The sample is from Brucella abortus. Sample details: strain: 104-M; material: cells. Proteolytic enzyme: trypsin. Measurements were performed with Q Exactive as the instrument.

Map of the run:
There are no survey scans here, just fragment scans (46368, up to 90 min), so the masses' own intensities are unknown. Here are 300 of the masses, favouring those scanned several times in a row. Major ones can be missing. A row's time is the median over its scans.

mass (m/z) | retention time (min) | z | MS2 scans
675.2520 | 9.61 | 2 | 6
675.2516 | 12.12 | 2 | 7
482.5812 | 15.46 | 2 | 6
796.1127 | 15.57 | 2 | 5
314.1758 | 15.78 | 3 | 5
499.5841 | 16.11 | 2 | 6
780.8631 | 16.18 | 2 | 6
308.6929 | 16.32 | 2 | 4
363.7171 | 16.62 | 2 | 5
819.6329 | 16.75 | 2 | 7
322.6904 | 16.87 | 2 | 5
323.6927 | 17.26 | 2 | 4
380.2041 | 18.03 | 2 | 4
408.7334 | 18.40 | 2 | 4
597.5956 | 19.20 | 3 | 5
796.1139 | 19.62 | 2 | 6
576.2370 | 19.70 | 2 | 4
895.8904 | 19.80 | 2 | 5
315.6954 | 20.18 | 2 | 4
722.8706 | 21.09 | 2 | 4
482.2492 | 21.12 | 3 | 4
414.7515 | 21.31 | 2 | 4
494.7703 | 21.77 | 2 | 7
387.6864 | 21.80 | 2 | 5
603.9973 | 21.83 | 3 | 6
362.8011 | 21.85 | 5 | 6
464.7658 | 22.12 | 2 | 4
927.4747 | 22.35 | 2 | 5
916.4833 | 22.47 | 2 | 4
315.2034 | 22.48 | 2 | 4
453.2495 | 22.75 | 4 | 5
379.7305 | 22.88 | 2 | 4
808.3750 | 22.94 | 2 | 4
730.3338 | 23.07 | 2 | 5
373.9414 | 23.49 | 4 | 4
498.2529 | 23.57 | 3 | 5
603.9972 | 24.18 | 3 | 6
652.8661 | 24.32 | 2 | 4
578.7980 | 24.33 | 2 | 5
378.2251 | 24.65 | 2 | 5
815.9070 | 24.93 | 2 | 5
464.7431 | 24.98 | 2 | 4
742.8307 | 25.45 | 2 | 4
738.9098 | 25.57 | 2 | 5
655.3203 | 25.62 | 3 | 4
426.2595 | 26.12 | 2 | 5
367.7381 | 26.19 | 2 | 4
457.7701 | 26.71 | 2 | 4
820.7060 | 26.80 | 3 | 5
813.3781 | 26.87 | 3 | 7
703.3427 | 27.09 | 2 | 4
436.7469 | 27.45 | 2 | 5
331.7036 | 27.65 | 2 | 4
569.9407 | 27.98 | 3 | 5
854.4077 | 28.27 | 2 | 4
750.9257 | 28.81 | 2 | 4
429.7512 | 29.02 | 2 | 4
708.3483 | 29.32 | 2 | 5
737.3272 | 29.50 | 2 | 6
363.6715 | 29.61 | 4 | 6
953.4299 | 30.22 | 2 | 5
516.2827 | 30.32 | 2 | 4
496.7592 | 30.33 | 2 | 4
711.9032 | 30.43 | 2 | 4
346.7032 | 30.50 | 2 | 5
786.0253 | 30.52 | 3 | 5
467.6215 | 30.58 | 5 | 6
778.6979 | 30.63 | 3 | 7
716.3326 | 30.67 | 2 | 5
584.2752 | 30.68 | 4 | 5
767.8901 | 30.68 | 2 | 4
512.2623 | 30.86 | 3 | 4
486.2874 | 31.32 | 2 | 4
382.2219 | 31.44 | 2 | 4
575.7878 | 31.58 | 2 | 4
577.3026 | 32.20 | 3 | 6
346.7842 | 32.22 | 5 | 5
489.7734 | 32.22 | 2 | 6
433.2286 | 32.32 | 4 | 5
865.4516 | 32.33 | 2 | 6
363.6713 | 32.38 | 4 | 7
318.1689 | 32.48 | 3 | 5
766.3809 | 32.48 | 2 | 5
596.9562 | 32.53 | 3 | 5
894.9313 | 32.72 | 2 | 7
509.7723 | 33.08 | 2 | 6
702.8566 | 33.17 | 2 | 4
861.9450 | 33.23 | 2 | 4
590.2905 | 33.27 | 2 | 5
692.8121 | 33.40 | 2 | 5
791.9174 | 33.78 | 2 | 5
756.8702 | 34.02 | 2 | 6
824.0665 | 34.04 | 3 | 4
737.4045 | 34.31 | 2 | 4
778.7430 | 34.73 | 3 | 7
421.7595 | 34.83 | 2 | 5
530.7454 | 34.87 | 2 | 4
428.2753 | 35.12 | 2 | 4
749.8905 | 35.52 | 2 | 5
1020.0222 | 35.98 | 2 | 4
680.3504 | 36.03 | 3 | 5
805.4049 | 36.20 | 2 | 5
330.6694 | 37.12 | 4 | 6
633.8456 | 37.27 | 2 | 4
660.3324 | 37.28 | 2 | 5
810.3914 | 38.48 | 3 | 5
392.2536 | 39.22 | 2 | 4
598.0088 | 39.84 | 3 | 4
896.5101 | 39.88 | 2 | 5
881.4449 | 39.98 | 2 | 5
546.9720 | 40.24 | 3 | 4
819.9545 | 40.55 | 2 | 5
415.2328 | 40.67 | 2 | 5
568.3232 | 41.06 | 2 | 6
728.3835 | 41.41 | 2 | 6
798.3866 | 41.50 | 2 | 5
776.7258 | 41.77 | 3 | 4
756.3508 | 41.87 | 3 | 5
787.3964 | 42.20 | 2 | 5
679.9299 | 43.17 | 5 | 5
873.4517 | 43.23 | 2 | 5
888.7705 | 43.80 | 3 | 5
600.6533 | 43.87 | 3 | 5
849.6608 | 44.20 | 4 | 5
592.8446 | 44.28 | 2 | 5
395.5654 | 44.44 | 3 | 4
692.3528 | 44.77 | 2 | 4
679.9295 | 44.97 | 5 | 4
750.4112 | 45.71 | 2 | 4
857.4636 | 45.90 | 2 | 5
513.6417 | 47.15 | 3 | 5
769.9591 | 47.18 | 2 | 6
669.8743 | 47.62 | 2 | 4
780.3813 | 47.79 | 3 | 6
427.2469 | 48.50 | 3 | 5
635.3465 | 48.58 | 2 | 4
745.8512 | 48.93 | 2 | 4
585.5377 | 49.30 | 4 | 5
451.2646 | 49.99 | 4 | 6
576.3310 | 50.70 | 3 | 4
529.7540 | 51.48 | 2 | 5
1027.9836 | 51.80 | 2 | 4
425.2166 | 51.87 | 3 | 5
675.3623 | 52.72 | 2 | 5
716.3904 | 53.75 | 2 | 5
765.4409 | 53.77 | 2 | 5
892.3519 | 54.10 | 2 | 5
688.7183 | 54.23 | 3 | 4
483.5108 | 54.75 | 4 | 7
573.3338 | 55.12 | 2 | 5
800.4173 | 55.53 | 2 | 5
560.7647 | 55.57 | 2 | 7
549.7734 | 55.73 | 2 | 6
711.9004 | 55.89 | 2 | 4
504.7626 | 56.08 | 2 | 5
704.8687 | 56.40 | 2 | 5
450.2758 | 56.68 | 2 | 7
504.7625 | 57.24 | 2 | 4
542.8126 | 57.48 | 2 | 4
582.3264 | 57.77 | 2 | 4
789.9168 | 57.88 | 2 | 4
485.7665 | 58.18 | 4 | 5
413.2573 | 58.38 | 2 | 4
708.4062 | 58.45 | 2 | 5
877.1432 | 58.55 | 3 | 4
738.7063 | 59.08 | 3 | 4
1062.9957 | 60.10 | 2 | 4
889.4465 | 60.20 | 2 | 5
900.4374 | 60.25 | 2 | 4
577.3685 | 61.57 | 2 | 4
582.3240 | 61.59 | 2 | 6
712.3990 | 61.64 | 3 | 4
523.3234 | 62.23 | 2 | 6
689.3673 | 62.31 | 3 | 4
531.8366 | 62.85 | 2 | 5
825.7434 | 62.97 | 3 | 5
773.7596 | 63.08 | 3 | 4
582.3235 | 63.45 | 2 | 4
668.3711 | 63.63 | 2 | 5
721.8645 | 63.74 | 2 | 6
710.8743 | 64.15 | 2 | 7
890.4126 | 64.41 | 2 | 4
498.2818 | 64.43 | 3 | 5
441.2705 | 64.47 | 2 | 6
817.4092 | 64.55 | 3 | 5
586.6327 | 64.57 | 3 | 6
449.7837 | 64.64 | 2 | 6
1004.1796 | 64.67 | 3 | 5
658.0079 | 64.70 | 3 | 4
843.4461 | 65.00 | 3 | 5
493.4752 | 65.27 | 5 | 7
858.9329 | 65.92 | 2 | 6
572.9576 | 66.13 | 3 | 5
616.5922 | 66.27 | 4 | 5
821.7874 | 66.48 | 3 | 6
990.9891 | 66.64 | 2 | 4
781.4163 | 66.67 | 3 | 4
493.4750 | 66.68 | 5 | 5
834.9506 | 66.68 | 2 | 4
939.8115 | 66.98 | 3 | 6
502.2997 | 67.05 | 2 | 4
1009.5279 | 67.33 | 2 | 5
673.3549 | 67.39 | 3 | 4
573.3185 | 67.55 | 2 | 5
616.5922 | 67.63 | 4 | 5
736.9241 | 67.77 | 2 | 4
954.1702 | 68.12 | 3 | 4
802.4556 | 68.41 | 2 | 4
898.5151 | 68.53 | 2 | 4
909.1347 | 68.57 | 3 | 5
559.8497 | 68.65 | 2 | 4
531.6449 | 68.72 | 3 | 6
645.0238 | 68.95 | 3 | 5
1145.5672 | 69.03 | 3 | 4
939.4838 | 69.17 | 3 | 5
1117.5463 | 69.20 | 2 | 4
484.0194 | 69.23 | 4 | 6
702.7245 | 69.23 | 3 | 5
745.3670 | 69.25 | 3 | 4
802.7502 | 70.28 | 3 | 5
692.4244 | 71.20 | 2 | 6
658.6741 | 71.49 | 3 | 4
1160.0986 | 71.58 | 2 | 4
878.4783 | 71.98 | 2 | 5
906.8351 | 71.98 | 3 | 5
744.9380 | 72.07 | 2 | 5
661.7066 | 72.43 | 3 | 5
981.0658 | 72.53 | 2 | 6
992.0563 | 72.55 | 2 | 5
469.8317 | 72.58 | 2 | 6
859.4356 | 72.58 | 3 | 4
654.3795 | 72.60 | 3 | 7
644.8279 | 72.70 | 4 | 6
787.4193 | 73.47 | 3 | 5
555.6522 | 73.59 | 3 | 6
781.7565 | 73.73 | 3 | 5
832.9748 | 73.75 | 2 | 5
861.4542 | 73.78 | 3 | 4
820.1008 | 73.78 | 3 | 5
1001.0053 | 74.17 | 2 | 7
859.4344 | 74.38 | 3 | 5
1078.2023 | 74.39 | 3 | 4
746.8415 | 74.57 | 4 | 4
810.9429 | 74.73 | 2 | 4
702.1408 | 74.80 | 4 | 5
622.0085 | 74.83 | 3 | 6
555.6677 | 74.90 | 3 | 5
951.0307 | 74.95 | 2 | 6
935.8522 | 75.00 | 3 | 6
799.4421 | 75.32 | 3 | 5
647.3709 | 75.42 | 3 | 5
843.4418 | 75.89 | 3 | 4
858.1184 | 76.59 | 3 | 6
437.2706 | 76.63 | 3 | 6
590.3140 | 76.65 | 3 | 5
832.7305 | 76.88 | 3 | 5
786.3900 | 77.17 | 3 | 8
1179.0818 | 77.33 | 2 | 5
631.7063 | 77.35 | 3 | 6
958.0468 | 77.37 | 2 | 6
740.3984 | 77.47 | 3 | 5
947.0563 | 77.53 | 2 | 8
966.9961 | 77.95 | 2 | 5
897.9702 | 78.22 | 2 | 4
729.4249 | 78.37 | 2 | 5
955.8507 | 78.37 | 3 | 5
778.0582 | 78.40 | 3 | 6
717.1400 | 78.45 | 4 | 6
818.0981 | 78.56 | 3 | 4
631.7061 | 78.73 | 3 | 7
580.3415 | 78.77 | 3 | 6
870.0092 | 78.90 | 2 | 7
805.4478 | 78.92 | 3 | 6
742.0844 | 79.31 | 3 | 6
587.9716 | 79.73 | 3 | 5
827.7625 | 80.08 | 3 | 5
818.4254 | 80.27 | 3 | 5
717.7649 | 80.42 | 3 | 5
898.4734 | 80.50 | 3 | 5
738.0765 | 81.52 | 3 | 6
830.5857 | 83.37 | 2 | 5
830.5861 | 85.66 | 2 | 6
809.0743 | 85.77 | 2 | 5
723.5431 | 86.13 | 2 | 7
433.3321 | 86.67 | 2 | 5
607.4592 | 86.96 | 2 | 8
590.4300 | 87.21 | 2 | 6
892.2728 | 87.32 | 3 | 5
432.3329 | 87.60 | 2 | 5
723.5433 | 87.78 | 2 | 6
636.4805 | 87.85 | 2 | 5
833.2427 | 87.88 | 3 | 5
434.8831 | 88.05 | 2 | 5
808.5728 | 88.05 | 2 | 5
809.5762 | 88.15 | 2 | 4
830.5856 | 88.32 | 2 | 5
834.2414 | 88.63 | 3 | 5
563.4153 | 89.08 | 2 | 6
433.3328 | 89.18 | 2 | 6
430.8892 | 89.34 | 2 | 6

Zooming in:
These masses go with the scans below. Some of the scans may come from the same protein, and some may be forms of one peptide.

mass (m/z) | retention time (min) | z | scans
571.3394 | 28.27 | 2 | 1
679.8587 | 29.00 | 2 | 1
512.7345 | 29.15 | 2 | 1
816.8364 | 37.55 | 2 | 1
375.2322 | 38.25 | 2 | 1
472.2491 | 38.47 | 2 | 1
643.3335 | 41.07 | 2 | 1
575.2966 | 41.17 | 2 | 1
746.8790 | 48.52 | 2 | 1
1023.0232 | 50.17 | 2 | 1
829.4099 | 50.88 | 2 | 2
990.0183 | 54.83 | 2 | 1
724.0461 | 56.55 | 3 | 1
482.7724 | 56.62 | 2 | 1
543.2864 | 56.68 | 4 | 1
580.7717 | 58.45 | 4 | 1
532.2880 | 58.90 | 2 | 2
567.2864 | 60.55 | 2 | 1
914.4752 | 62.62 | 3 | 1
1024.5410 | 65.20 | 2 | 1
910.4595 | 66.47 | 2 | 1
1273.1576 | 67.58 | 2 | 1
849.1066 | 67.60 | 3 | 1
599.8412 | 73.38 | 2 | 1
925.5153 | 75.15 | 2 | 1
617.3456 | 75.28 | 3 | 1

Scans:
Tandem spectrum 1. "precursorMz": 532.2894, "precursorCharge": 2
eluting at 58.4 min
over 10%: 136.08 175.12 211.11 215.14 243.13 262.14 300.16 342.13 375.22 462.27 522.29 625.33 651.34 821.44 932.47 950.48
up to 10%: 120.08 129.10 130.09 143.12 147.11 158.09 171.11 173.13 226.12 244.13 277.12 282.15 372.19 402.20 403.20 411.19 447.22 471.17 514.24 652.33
Best match: IEGLEFLDK (very strong, 99%)
Protein: UvrABC system protein A (uvrA, P0C0Z2)
Explained peaks: 120.08 -> immonium F; 129.10 -> y1-H2O; 130.09 -> y1-NH3; 143.12 -> internal-GL-CO; 147.11 -> y1; 171.11 -> internal-GL; 215.14 -> a2; 243.13 -> b2; 262.14 -> y2; 277.12 -> internal-EF; 282.15 -> b3-H2O; 300.16 -> b3; 375.22 -> y3; 447.22 -> internal-GLEF; 522.29 -> y4; 651.34 -> y5; 821.44 -> y7; 932.47 -> y8-H2O; 950.48 -> y8

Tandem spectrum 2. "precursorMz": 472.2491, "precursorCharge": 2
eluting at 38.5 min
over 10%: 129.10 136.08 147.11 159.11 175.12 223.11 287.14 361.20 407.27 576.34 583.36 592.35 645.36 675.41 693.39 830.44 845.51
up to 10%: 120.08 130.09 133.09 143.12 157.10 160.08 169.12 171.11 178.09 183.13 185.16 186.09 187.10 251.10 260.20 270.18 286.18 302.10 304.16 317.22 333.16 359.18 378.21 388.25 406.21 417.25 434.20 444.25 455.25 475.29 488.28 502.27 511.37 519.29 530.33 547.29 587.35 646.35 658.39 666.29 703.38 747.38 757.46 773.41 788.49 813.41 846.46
Best match: SYTGQFLK (very strong, 99%)
Protein: UvrABC system protein A (uvrA, P0C0Z2)
Explained peaks: 120.08 -> immonium F; 129.10 -> y1-H2O; 130.09 -> y1-NH3; 136.08 -> immonium Y; 147.11 -> y1; 223.11 -> a2; 251.10 -> b2; 260.20 -> y2; 287.14 -> internal-TGQ; 333.16 -> internal-GQF; 407.27 -> y3; 434.20 -> internal-TGQF; 592.35 -> y5; 666.29 -> b6-H2O; 693.39 -> y6

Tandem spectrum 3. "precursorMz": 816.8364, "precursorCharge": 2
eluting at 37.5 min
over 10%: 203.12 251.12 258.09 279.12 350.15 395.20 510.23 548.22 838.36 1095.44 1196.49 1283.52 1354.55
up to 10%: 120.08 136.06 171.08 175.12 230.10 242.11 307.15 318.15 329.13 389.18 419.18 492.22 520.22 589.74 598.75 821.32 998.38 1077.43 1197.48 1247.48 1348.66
Best match: FMASTPC(cam)PAC(cam)N(deam)GYR (very strong, 99%)
Protein: UvrABC system protein A (uvrA, P0C0Z2)
Explained peaks: 120.08 -> immonium F; 175.12 -> y1; 230.10 -> internal-PC(cam)-CO; 251.12 -> a2; 258.09 -> internal-PC(cam); 279.12 -> b2; 329.13 -> internal-C(cam)PA; 350.15 -> b3; 395.20 -> y3; 419.18 -> b4-H2O; 492.22 -> y4-H2O; 510.23 -> y4; 520.22 -> b5-H2O; 548.22 -> y9²⁺; 589.74 -> y10-H2O²⁺; 598.75 -> y10²⁺; 821.32 -> y7-NH3; 838.36 -> y7; 998.38 -> y8; 1095.44 -> y9; 1196.49 -> y10; 1283.52 -> y11; 1354.55 -> y12

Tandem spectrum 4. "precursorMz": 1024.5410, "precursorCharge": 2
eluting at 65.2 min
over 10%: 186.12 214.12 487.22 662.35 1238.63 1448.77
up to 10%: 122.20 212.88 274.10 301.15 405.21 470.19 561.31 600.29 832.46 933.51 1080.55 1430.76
Best match: NVSADIPLGTFTAVTGVSGGGK (very strong, 99%)
Protein: UvrABC system protein A (uvrA, P0C0Z2)
Explained peaks: 186.12 -> a2; 214.12 -> b2; 274.10 -> internal-SAD; 301.15 -> b3; 405.21 -> y5; 470.19 -> b5-NH3; 487.22 -> b5; 561.31 -> y7; 600.29 -> b6; 662.35 -> y8; 832.46 -> y10; 933.51 -> y11; 1080.55 -> y12; 1238.63 -> y14; 1430.76 -> y16-H2O; 1448.77 -> y16

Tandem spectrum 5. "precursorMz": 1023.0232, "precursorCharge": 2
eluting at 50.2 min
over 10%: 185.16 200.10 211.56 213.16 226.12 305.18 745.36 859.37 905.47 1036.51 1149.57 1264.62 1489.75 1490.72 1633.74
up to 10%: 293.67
Best match: VIAQGSPQDIMANTNSLTGK (strong, 90%)
Protein: UvrABC system protein A (uvrA, P0C0Z2)
Explained peaks: 185.16 -> a2; 200.10 -> internal-AQ; 213.16 -> b2; 226.12 -> internal-PQ; 305.18 -> y3; 745.36 -> y14²⁺; 905.47 -> y9; 1036.51 -> y10; 1149.57 -> y11; 1264.62 -> y12; 1489.75 -> y14

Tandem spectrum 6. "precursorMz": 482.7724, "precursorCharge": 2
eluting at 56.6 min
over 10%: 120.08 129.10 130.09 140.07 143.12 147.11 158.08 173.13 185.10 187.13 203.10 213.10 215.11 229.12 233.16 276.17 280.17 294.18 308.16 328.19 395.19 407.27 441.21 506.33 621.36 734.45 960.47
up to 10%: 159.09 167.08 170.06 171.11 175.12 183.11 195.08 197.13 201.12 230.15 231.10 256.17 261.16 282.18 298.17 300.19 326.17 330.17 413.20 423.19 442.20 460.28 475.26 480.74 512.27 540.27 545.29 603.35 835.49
Best match: ETLDVLFK (very strong, 99%)
Protein: UvrABC system protein A (uvrA, P0C0Z2)
Explained peaks: 120.08 -> immonium F; 129.10 -> y1-H2O; 130.09 -> y1-NH3; 147.11 -> y1; 201.12 -> internal-LD-CO; 203.10 -> a2; 229.12 -> internal-LD; 231.10 -> b2; 233.16 -> internal-LF-CO; 261.16 -> internal-LF; 276.17 -> y2-H2O; 294.18 -> y2; 326.17 -> b3-H2O; 328.19 -> internal-LDV; 330.17 -> internal-TLD; 407.27 -> y3; 475.26 -> internal-DVLF; 506.33 -> y4; 540.27 -> b5-H2O; 603.35 -> y5-H2O; 621.36 -> y5; 734.45 -> y6; 835.49 -> y7

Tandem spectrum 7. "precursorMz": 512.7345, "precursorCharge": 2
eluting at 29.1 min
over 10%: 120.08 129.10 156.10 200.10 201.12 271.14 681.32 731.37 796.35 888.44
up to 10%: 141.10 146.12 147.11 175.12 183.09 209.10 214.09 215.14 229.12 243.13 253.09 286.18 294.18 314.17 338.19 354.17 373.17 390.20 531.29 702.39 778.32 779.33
Best match: DIDGSFNEK (very strong, 98%)
Protein: UvrABC system protein A (uvrA, P0C0Z2)
Explained peaks: 120.08 -> immonium F; 129.10 -> y1-H2O; 147.11 -> y1; 201.12 -> a2; 229.12 -> b2; 373.17 -> y3-NH3; 390.20 -> y3; 681.32 -> y6; 779.33 -> y7-NH3; 796.35 -> y7

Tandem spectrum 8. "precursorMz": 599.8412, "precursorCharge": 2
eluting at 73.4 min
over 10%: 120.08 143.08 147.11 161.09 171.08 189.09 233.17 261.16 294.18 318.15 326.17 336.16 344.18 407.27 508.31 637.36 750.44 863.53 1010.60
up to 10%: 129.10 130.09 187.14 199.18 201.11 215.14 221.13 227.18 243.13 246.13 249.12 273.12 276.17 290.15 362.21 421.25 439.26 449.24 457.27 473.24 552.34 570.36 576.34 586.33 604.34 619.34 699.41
Best match: STFLIETLFK (very strong, 99%)
Protein: UvrABC system protein A (uvrA, P0C0Z2)
Explained peaks: 120.08 -> immonium F; 129.10 -> y1-H2O; 130.09 -> y1-NH3; 147.11 -> y1; 161.09 -> a2; 171.08 -> b2-H2O; 187.14 -> internal-TL-CO; 189.09 -> b2; 199.18 -> internal-LI-CO; 215.14 -> internal-TL; 221.13 -> internal-TF-CO; 227.18 -> internal-LI; 233.17 -> internal-FL-CO; 243.13 -> internal-IE; 249.12 -> internal-TF; 261.16 -> internal-FL; 276.17 -> y2-H2O; 294.18 -> y2; 318.15 -> b3-H2O; 326.17 -> internal-IET-H2O; 336.16 -> b3; 344.18 -> internal-IET; 362.21 -> internal-TFL; 407.27 -> y3; 421.25 -> a4; 449.24 -> b4; 457.27 -> internal-LIET; 508.31 -> y4; 619.34 -> y5-H2O; 637.36 -> y5; 750.44 -> y6; 863.53 -> y7; 1010.60 -> y8

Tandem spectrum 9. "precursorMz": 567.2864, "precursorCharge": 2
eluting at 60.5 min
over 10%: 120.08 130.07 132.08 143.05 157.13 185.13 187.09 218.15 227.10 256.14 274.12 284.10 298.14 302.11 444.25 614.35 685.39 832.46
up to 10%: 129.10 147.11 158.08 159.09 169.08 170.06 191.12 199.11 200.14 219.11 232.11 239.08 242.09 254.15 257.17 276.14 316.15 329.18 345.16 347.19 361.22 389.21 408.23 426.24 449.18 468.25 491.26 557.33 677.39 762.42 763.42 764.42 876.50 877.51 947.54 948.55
Best match: DWFAGLPEAK (very strong, 99%)
Protein: UvrABC system protein A (uvrA, P0C0Z2)
Explained peaks: 120.08 -> immonium F; 129.10 -> y1-H2O; 147.11 -> y1; 159.09 -> immonium W; 191.12 -> internal-FA-CO; 199.11 -> internal-PE-CO; 200.14 -> y2-H2O; 218.15 -> y2; 219.11 -> internal-FA; 227.10 -> internal-PE; 274.12 -> a2; 276.14 -> internal-FAG; 284.10 -> b2-H2O; 298.14 -> internal-PEA; 302.11 -> b2; 329.18 -> y3-H2O; 347.19 -> y3; 426.24 -> y4-H2O; 444.25 -> y4; 449.18 -> b3; 557.33 -> y5; 614.35 -> y6; 685.39 -> y7; 832.46 -> y8

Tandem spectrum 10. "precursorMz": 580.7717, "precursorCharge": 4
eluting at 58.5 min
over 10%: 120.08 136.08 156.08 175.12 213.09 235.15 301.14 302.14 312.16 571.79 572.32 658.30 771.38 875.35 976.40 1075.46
Best match: IEMHFLPDVYVTC(cam)DVC(cam)HGK (strong, 90%)
Protein: UvrABC system protein A (uvrA, P0C0Z2)
Explained peaks: 120.08 -> immonium F; 136.08 -> immonium Y; 213.09 -> internal-PD; 312.16 -> internal-PDV; 658.30 -> b5; 771.38 -> b6; 875.35 -> y7; 976.40 -> y8; 1075.46 -> y9

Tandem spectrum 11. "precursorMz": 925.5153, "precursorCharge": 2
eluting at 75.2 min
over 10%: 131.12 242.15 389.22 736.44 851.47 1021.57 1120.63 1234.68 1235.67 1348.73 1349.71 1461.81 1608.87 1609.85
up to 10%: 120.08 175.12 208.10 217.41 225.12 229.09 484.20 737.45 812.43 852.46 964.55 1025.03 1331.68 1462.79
Best match: LQFLNNVGLDYLTLAR (very strong, 99%)
Protein: UvrABC system protein A (uvrA, P0C0Z2)
Explained peaks: 120.08 -> immonium F; 175.12 -> y1; 225.12 -> b2-NH3; 229.09 -> internal-NN; 242.15 -> b2; 389.22 -> b3; 736.44 -> y6; 812.43 -> b7-NH3; 851.47 -> y7; 964.55 -> y8; 1021.57 -> y9; 1120.63 -> y10; 1234.68 -> y11; 1331.68 -> y12-NH3; 1348.73 -> y12; 1461.81 -> y13; 1608.87 -> y14

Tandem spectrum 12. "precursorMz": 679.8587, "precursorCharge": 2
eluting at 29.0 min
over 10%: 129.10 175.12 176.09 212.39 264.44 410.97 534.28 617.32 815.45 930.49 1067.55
Best match: YKHDIDVVVDR (strong, 90%)
Protein: UvrABC system protein A (uvrA, P0C0Z2)
Explained peaks: 175.12 -> y1; 534.28 -> y9²⁺; 815.45 -> y7; 930.49 -> y8; 1067.55 -> y9

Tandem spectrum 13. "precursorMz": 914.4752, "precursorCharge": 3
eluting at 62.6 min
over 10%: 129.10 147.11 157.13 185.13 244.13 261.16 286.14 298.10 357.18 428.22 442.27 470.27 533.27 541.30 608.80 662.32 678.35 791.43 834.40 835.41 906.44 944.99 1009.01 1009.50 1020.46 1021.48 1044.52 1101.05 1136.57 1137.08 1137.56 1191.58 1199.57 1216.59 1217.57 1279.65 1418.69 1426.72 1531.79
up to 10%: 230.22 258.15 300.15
Best match: LADGLAIAEFADKPLPVGETAEGGSANK (very strong, 99%)
Protein: UvrABC system protein A (uvrA, P0C0Z2)
Explained peaks: 129.10 -> y1-H2O; 147.11 -> y1; 157.13 -> a2; 185.13 -> b2; 244.13 -> y2-NH3; 261.16 -> y2; 286.14 -> internal-DGL; 300.15 -> b3; 357.18 -> b4; 442.27 -> a5; 470.27 -> b5; 533.27 -> y6; 541.30 -> b6; 608.80 -> y13²⁺; 662.32 -> y7; 834.40 -> y9; 835.41 -> y17²⁺; 1009.01 -> y20²⁺; 1020.46 -> y11; 1044.52 -> y21²⁺; 1101.05 -> y22²⁺; 1136.57 -> y23²⁺; 1137.08 -> y23²⁺+i; 1199.57 -> y13-NH3; 1216.59 -> y13; 1426.72 -> y15

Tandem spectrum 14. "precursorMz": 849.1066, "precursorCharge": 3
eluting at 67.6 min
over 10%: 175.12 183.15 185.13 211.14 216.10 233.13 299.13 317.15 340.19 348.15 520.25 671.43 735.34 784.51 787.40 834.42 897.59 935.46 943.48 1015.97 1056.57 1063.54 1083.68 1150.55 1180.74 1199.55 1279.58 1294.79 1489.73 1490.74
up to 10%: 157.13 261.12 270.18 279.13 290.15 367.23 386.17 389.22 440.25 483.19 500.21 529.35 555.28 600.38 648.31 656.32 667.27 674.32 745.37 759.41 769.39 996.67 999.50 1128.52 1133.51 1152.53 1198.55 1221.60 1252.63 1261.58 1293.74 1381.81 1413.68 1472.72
Best match: VGIPYSPATGLPIESQTVSQMVDR (very strong, 99%)
Protein: UvrABC system protein A (uvrA, P0C0Z2)
Explained peaks: 175.12 -> y1; 270.18 -> b3; 290.15 -> y2; 299.13 -> internal-SQT-H2O; 317.15 -> internal-SQT; 340.19 -> internal-PIE; 348.15 -> internal-PYS; 367.23 -> b4; 389.22 -> y3; 440.25 -> internal-PATGL; 520.25 -> y4; 555.28 -> internal-PIESQ; 648.31 -> y5; 735.34 -> y6; 745.37 -> y13²⁺; 834.42 -> y7; 935.46 -> y8; 943.48 -> b10; 999.50 -> y19-H2O²⁺; 1056.57 -> b11; 1150.55 -> y10; 1261.58 -> y11-H2O; 1489.73 -> y13; 1490.74 -> y13+i

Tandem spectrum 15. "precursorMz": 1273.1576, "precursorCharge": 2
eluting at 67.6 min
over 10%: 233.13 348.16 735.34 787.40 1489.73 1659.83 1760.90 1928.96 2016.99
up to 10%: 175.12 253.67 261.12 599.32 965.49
The same neutral mass as scan 14, in a different charge state and at about the same time. Shared peaks include scan 14's y1, y6 and y13.
Best match: VGIPYSPATGLPIESQTVSQMVDR (strong, 90%)
Protein: UvrABC system protein A (uvrA, P0C0Z2)
Explained peaks: 175.12 -> y1; 233.13 -> internal-PY-CO; 261.12 -> internal-PY; 348.16 -> internal-PYS; 599.32 -> b6-H2O; 735.34 -> y6; 1489.73 -> y13; 1659.83 -> y15; 1760.90 -> y16; 1928.96 -> y18

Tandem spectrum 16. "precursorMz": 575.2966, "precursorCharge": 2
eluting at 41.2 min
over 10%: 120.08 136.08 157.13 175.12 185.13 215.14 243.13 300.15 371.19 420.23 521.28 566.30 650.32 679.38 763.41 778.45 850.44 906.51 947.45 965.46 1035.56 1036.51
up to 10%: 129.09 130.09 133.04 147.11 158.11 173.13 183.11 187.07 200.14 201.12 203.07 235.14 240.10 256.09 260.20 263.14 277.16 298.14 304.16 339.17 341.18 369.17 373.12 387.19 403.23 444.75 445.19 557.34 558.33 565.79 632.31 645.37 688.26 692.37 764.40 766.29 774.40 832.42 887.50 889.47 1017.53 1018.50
Best match: LADSLETC(cam)LK (very strong, 99%)
Protein: UvrABC system protein A (uvrA, P0C0Z2)
Explained peaks: 130.09 -> y1-NH3; 133.04 -> immonium C(cam); 147.11 -> y1; 157.13 -> a2; 173.13 -> internal-SL-CO; 183.11 -> internal-SL-H2O; 185.13 -> b2; 187.07 -> internal-AD; 201.12 -> internal-SL; 203.07 -> internal-DS; 260.20 -> y2; 300.15 -> b3; 369.17 -> b4-H2O; 387.19 -> b4; 420.23 -> y3; 445.19 -> internal-DSLE; 521.28 -> y4; 566.30 -> precursor-H2O²⁺; 632.31 -> y5-H2O; 650.32 -> y5; 763.41 -> y6; 832.42 -> y7-H2O; 850.44 -> y7; 947.45 -> y8-H2O; 965.46 -> y8; 1018.50 -> y9-H2O; 1036.51 -> y9
Probably mixed in: IEQVIYVER (2+), giving 175.12 -> y1; 243.13 -> b2; 304.16 -> y2; 371.19 -> b3; 403.23 -> y3; 679.38 -> y5; 778.45 -> y6; 906.51 -> y7

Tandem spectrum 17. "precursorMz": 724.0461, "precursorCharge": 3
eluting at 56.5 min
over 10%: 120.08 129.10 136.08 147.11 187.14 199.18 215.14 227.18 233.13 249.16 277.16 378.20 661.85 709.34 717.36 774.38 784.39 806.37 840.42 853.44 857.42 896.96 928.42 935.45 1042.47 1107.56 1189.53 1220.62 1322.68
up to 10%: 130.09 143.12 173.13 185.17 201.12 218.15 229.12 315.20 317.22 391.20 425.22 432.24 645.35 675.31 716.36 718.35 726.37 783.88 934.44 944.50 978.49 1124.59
Best match: TLYILDEPTTGLHFHDVAK (very strong, 99%)
Protein: UvrABC system protein A (uvrA, P0C0Z2)
Explained peaks: 120.08 -> immonium F; 129.10 -> y1-H2O; 130.09 -> y1-NH3; 136.08 -> immonium Y; 147.11 -> y1; 187.14 -> a2; 199.18 -> internal-IL-CO; 201.12 -> y2-NH3; 215.14 -> b2; 218.15 -> y2; 227.18 -> internal-IL; 229.12 -> internal-LD; 249.16 -> internal-LY-CO; 277.16 -> internal-LY; 317.22 -> y3; 378.20 -> b3; 432.24 -> y4; 661.85 -> y12²⁺; 716.36 -> y6; 717.36 -> y13-H2O²⁺; 718.35 -> precursor-NH3³⁺; 726.37 -> y13²⁺; 783.88 -> y14²⁺; 784.39 -> y14²⁺+i; 840.42 -> y15²⁺; 853.44 -> y7; 896.96 -> y16²⁺; 978.49 -> y17²⁺; 1107.56 -> y10-NH3; 1124.59 -> y10; 1322.68 -> y12

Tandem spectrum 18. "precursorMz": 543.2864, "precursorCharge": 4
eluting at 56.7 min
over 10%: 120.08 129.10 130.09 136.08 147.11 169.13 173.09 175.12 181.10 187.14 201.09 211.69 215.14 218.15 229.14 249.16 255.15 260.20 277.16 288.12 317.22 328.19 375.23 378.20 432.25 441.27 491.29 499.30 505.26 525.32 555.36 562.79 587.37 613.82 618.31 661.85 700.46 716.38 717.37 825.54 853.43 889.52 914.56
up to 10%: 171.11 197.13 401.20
The same neutral mass as scan 17, at another charge and at about the same time. Shared peaks include scan 17's b3, y1, y2, y3, y4, y6, y7 and y12²⁺.
Best match: TLYILDEPTTGLHFHDVAK (very strong, 99%)
Protein: UvrABC system protein A (uvrA, P0C0Z2)
Explained peaks: 120.08 -> immonium F; 129.10 -> y1-H2O; 130.09 -> y1-NH3; 136.08 -> immonium Y; 147.11 -> y1; 171.11 -> internal-GL; 187.14 -> a2; 197.13 -> b2-H2O; 215.14 -> b2; 218.15 -> y2; 249.16 -> internal-LY-CO; 277.16 -> internal-LY; 317.22 -> y3; 378.20 -> b3; 432.25 -> y4; 491.29 -> b4; 562.79 -> y10²⁺; 661.85 -> y12²⁺; 716.38 -> y6; 717.37 -> y13-H2O²⁺; 853.43 -> y7

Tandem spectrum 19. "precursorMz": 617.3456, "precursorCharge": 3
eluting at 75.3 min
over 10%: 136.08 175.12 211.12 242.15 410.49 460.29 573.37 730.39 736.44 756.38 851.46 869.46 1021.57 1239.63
Same neutral mass as scan 11, at another charge and at about the same time. Recurring here: that scan's b2, y1, y6, y7 and y9.
Best match: LQFLNNVGLDYLTLAR (very strong, 99%)
Protein: UvrABC system protein A (uvrA, P0C0Z2)
Explained peaks: 136.08 -> immonium Y; 175.12 -> y1; 242.15 -> b2; 460.29 -> y4; 573.37 -> y5; 730.39 -> b6; 736.44 -> y6; 851.46 -> y7; 869.46 -> b8-NH3; 1021.57 -> y9

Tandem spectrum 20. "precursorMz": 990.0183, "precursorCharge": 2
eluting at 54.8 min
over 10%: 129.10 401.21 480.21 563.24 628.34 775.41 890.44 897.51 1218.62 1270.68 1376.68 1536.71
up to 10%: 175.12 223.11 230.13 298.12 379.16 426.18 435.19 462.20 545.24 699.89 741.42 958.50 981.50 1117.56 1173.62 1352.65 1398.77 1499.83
Best match: SYQTTKPFEGVIPNLER (very strong, 99%)
Protein: UvrABC system protein A (uvrA, P0C0Z2)
Explained peaks: 175.12 -> y1; 223.11 -> a2; 379.16 -> b3; 462.20 -> b4-H2O; 480.21 -> b4; 563.24 -> b5-H2O; 628.34 -> y5; 699.89 -> y12²⁺; 897.51 -> y8; 981.50 -> precursor-NH3²⁺; 1270.68 -> y11; 1398.77 -> y12; 1499.83 -> y13
Probably mixed in: EWQC(cam)GTTQVDFNLPER (2+), giving 401.21 -> y3; 775.41 -> y6; 890.44 -> y7; 1117.56 -> y9; 1218.62 -> y10; 1376.68 -> y12; 1536.71 -> y13

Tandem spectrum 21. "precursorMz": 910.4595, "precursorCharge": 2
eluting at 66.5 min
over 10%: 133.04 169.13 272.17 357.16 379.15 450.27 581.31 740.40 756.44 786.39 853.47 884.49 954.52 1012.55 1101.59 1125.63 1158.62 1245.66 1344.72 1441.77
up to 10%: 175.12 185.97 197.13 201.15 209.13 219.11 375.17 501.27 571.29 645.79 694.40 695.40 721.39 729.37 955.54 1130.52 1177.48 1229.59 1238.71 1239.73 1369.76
Best match: FAC(cam)PVSGFTIPEIEPR (very strong, 99%)
Protein: UvrABC system protein A (uvrA, P0C0Z2)
Explained peaks: 133.04 -> immonium C(cam); 169.13 -> internal-PV-CO; 175.12 -> y1; 197.13 -> internal-PV; 219.11 -> b2; 272.17 -> y2; 357.16 -> internal-C(cam)PV; 379.15 -> b3; 721.39 -> y13²⁺; 740.40 -> y6; 853.47 -> y7; 954.52 -> y8; 1101.59 -> y9; 1158.62 -> y10; 1245.66 -> y11; 1344.72 -> y12; 1441.77 -> y13

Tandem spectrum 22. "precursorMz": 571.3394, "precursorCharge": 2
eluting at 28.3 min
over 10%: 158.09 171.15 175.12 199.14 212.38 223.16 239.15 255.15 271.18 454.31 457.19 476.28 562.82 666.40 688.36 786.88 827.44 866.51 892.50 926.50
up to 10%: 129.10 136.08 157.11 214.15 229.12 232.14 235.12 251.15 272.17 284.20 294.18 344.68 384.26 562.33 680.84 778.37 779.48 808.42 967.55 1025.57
Best match: VVVRPDLSTR (very strong, 99%)
Protein: UvrABC system protein A (uvrA, P0C0Z2)
Explained peaks: 157.11 -> y1-H2O; 158.09 -> y1-NH3; 171.15 -> a2; 175.12 -> y1; 199.14 -> b2; 229.12 -> internal-DL; 344.68 -> y6²⁺; 454.31 -> b4; 476.28 -> y4; 562.33 -> precursor-H2O²⁺; 562.82 -> precursor-NH3²⁺; 666.40 -> b6; 688.36 -> y6; 779.48 -> b7; 827.44 -> y7-NH3; 866.51 -> b8; 926.50 -> y8-NH3; 967.55 -> b9; 1025.57 -> y9-NH3

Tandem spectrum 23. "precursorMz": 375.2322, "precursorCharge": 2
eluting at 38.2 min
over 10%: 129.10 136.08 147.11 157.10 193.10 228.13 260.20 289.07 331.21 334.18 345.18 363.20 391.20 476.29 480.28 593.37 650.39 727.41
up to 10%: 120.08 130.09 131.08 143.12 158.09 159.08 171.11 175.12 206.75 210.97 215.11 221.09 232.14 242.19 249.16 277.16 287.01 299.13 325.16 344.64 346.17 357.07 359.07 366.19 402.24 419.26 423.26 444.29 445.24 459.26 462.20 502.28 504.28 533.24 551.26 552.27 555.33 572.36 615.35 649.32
Best match: VGLGYIK (very strong, 99%)
Protein: UvrABC system protein A (uvrA, P0C0Z2)
Explained peaks: 129.10 -> a2; 130.09 -> y1-NH3; 136.08 -> immonium Y; 143.12 -> internal-GL-CO; 147.11 -> y1; 157.10 -> b2; 171.11 -> internal-GL; 193.10 -> internal-GY-CO; 221.09 -> internal-GY; 228.13 -> internal-GLG; 242.19 -> a3; 249.16 -> internal-YI-CO; 260.20 -> y2; 277.16 -> internal-YI; 334.18 -> internal-LGY; 391.20 -> internal-GLGY; 423.26 -> y3; 480.28 -> y4; 593.37 -> y5; 650.39 -> y6

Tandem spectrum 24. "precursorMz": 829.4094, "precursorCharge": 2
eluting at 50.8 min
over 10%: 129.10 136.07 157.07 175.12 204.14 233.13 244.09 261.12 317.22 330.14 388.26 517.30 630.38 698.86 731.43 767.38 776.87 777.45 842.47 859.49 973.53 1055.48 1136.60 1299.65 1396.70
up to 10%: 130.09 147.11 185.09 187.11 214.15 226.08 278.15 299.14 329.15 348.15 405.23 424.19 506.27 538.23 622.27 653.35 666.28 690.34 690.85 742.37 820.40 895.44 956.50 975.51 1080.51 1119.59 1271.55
Best match: SSSPYYNQTLEALGK (very strong, 99%)
Protein: UvrABC system protein A (uvrA, P0C0Z2)
Explained peaks: 129.10 -> y1-H2O; 130.09 -> y1-NH3; 136.07 -> immonium Y; 147.11 -> y1; 185.09 -> internal-SP; 187.11 -> y2-NH3; 204.14 -> y2; 233.13 -> internal-PY-CO; 244.09 -> b3-H2O; 261.12 -> internal-PY; 317.22 -> y3; 330.14 -> internal-SPY-H2O; 348.15 -> internal-SPY; 388.26 -> y4; 424.19 -> internal-PYY; 517.30 -> y5; 538.23 -> internal-PYYN; 630.38 -> y6; 666.28 -> internal-PYYNQ; 690.34 -> y12-NH3²⁺; 690.85 -> y12-NH3²⁺+i; 698.86 -> y12²⁺; 731.43 -> y7; 742.37 -> y13²⁺; 776.87 -> y14-H2O²⁺; 820.40 -> precursor-H2O²⁺; 842.47 -> y8-NH3; 859.49 -> y8; 956.50 -> y9-NH3; 973.53 -> y9; 1119.59 -> y10-NH3; 1136.60 -> y10; 1299.65 -> y11; 1396.70 -> y12
Probably mixed in: SMMQGYTGDSC(cam)SEC(cam)QNFTMVR (3+), giving 175.12 -> y1; 405.23 -> y3; 506.27 -> y4; 653.35 -> y5; 895.44 -> y7; 1055.48 -> y8; 1271.55 -> y10

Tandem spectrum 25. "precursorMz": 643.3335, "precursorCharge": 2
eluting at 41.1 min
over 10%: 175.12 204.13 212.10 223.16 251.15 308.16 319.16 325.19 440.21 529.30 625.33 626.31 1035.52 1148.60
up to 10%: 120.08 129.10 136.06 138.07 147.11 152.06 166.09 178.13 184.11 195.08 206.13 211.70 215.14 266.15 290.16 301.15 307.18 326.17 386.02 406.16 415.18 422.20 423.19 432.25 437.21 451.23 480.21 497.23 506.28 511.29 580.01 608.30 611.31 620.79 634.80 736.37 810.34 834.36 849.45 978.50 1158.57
Best match: HIGEITEMSIR (very strong, 99%)
Protein: UvrABC system protein A (uvrA, P0C0Z2)
Explained peaks: 175.12 -> y1; 215.14 -> internal-IT; 223.16 -> a2; 251.15 -> b2; 290.16 -> b3-H2O; 437.21 -> b4; 506.28 -> y4; 736.37 -> y6; 849.45 -> y7; 978.50 -> y8; 1035.52 -> y9; 1148.60 -> y10

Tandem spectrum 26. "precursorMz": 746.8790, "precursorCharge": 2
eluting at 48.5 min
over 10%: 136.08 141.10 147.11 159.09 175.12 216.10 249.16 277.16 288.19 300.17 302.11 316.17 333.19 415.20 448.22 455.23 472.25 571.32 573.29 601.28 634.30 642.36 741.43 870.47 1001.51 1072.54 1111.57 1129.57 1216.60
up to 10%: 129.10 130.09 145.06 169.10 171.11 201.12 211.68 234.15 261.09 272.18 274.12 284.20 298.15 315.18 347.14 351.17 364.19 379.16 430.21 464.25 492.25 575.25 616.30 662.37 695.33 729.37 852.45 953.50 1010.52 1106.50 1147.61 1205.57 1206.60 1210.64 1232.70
Best match: YLSGAMEVAVPAER (very strong, 99%)
Protein: UvrABC system protein A (uvrA, P0C0Z2)
Explained peaks: 136.08 -> immonium Y; 141.10 -> internal-PA-CO; 145.06 -> internal-SG; 169.10 -> internal-PA; 171.11 -> internal-VA; 175.12 -> y1; 201.12 -> internal-LS; 216.10 -> internal-SGA; 249.16 -> a2; 261.09 -> internal-ME; 277.16 -> b2; 347.14 -> internal-SGAM; 364.19 -> b3; 455.23 -> y4-NH3; 464.25 -> a5; 472.25 -> y4; 492.25 -> b5; 571.32 -> y5; 642.36 -> y6; 741.43 -> y7; 852.45 -> y8-H2O; 870.47 -> y8; 1001.51 -> y9; 1129.57 -> y11; 1216.60 -> y12

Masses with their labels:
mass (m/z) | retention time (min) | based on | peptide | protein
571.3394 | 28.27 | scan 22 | VVVRPDLSTR | uvrA
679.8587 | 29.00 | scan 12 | YKHDIDVVVDR | uvrA
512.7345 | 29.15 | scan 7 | DIDGSFNEK | uvrA
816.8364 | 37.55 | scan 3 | FMASTPC(cam)PAC(cam)N(deam)GYR | uvrA
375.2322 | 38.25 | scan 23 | VGLGYIK | uvrA
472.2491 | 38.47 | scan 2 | SYTGQFLK | uvrA
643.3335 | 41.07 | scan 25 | HIGEITEMSIR | uvrA
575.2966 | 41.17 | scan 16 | LADSLETC(cam)LK | uvrA
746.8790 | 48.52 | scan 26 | YLSGAMEVAVPAER | uvrA
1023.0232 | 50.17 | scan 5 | VIAQGSPQDIMANTNSLTGK | uvrA
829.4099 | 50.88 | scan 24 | SSSPYYNQTLEALGK | uvrA
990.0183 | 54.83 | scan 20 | SYQTTKPFEGVIPNLER | uvrA
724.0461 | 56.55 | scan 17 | TLYILDEPTTGLHFHDVAK | uvrA
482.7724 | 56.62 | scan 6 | ETLDVLFK | uvrA
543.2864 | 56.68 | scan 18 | TLYILDEPTTGLHFHDVAK | uvrA
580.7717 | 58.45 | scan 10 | IEMHFLPDVYVTC(cam)DVC(cam)HGK | uvrA
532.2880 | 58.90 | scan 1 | IEGLEFLDK | uvrA
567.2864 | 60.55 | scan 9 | DWFAGLPEAK | uvrA
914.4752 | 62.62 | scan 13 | LADGLAIAEFADKPLPVGETAEGGSANK | uvrA
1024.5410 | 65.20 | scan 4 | NVSADIPLGTFTAVTGVSGGGK | uvrA
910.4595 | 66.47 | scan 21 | FAC(cam)PVSGFTIPEIEPR | uvrA
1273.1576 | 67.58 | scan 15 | VGIPYSPATGLPIESQTVSQMVDR | uvrA
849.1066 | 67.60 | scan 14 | VGIPYSPATGLPIESQTVSQMVDR | uvrA
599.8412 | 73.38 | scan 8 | STFLIETLFK | uvrA
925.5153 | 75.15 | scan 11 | LQFLNNVGLDYLTLAR | uvrA
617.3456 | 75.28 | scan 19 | LQFLNNVGLDYLTLAR | uvrA

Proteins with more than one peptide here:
- Scans 1, 2, 3, 4, 5, 6, 7, 8, 9, 10, 11, 12, 13, 14, 15, 16, 17, 18, 19, 20, 21, 22, 23, 24, 25 and 26: 23 peptides of UvrABC system protein A (uvrA, P0C0Z2). These scans cover residues 118-141, 199-257, 272-287, 334-348, 388-404, 421-434, 448-458, 466-474, 490-505, 594-627, 648-679, 698-706, 735-744, 773-791, 796-803, 838-844, 874-892 and 952-959 of its 974 residues.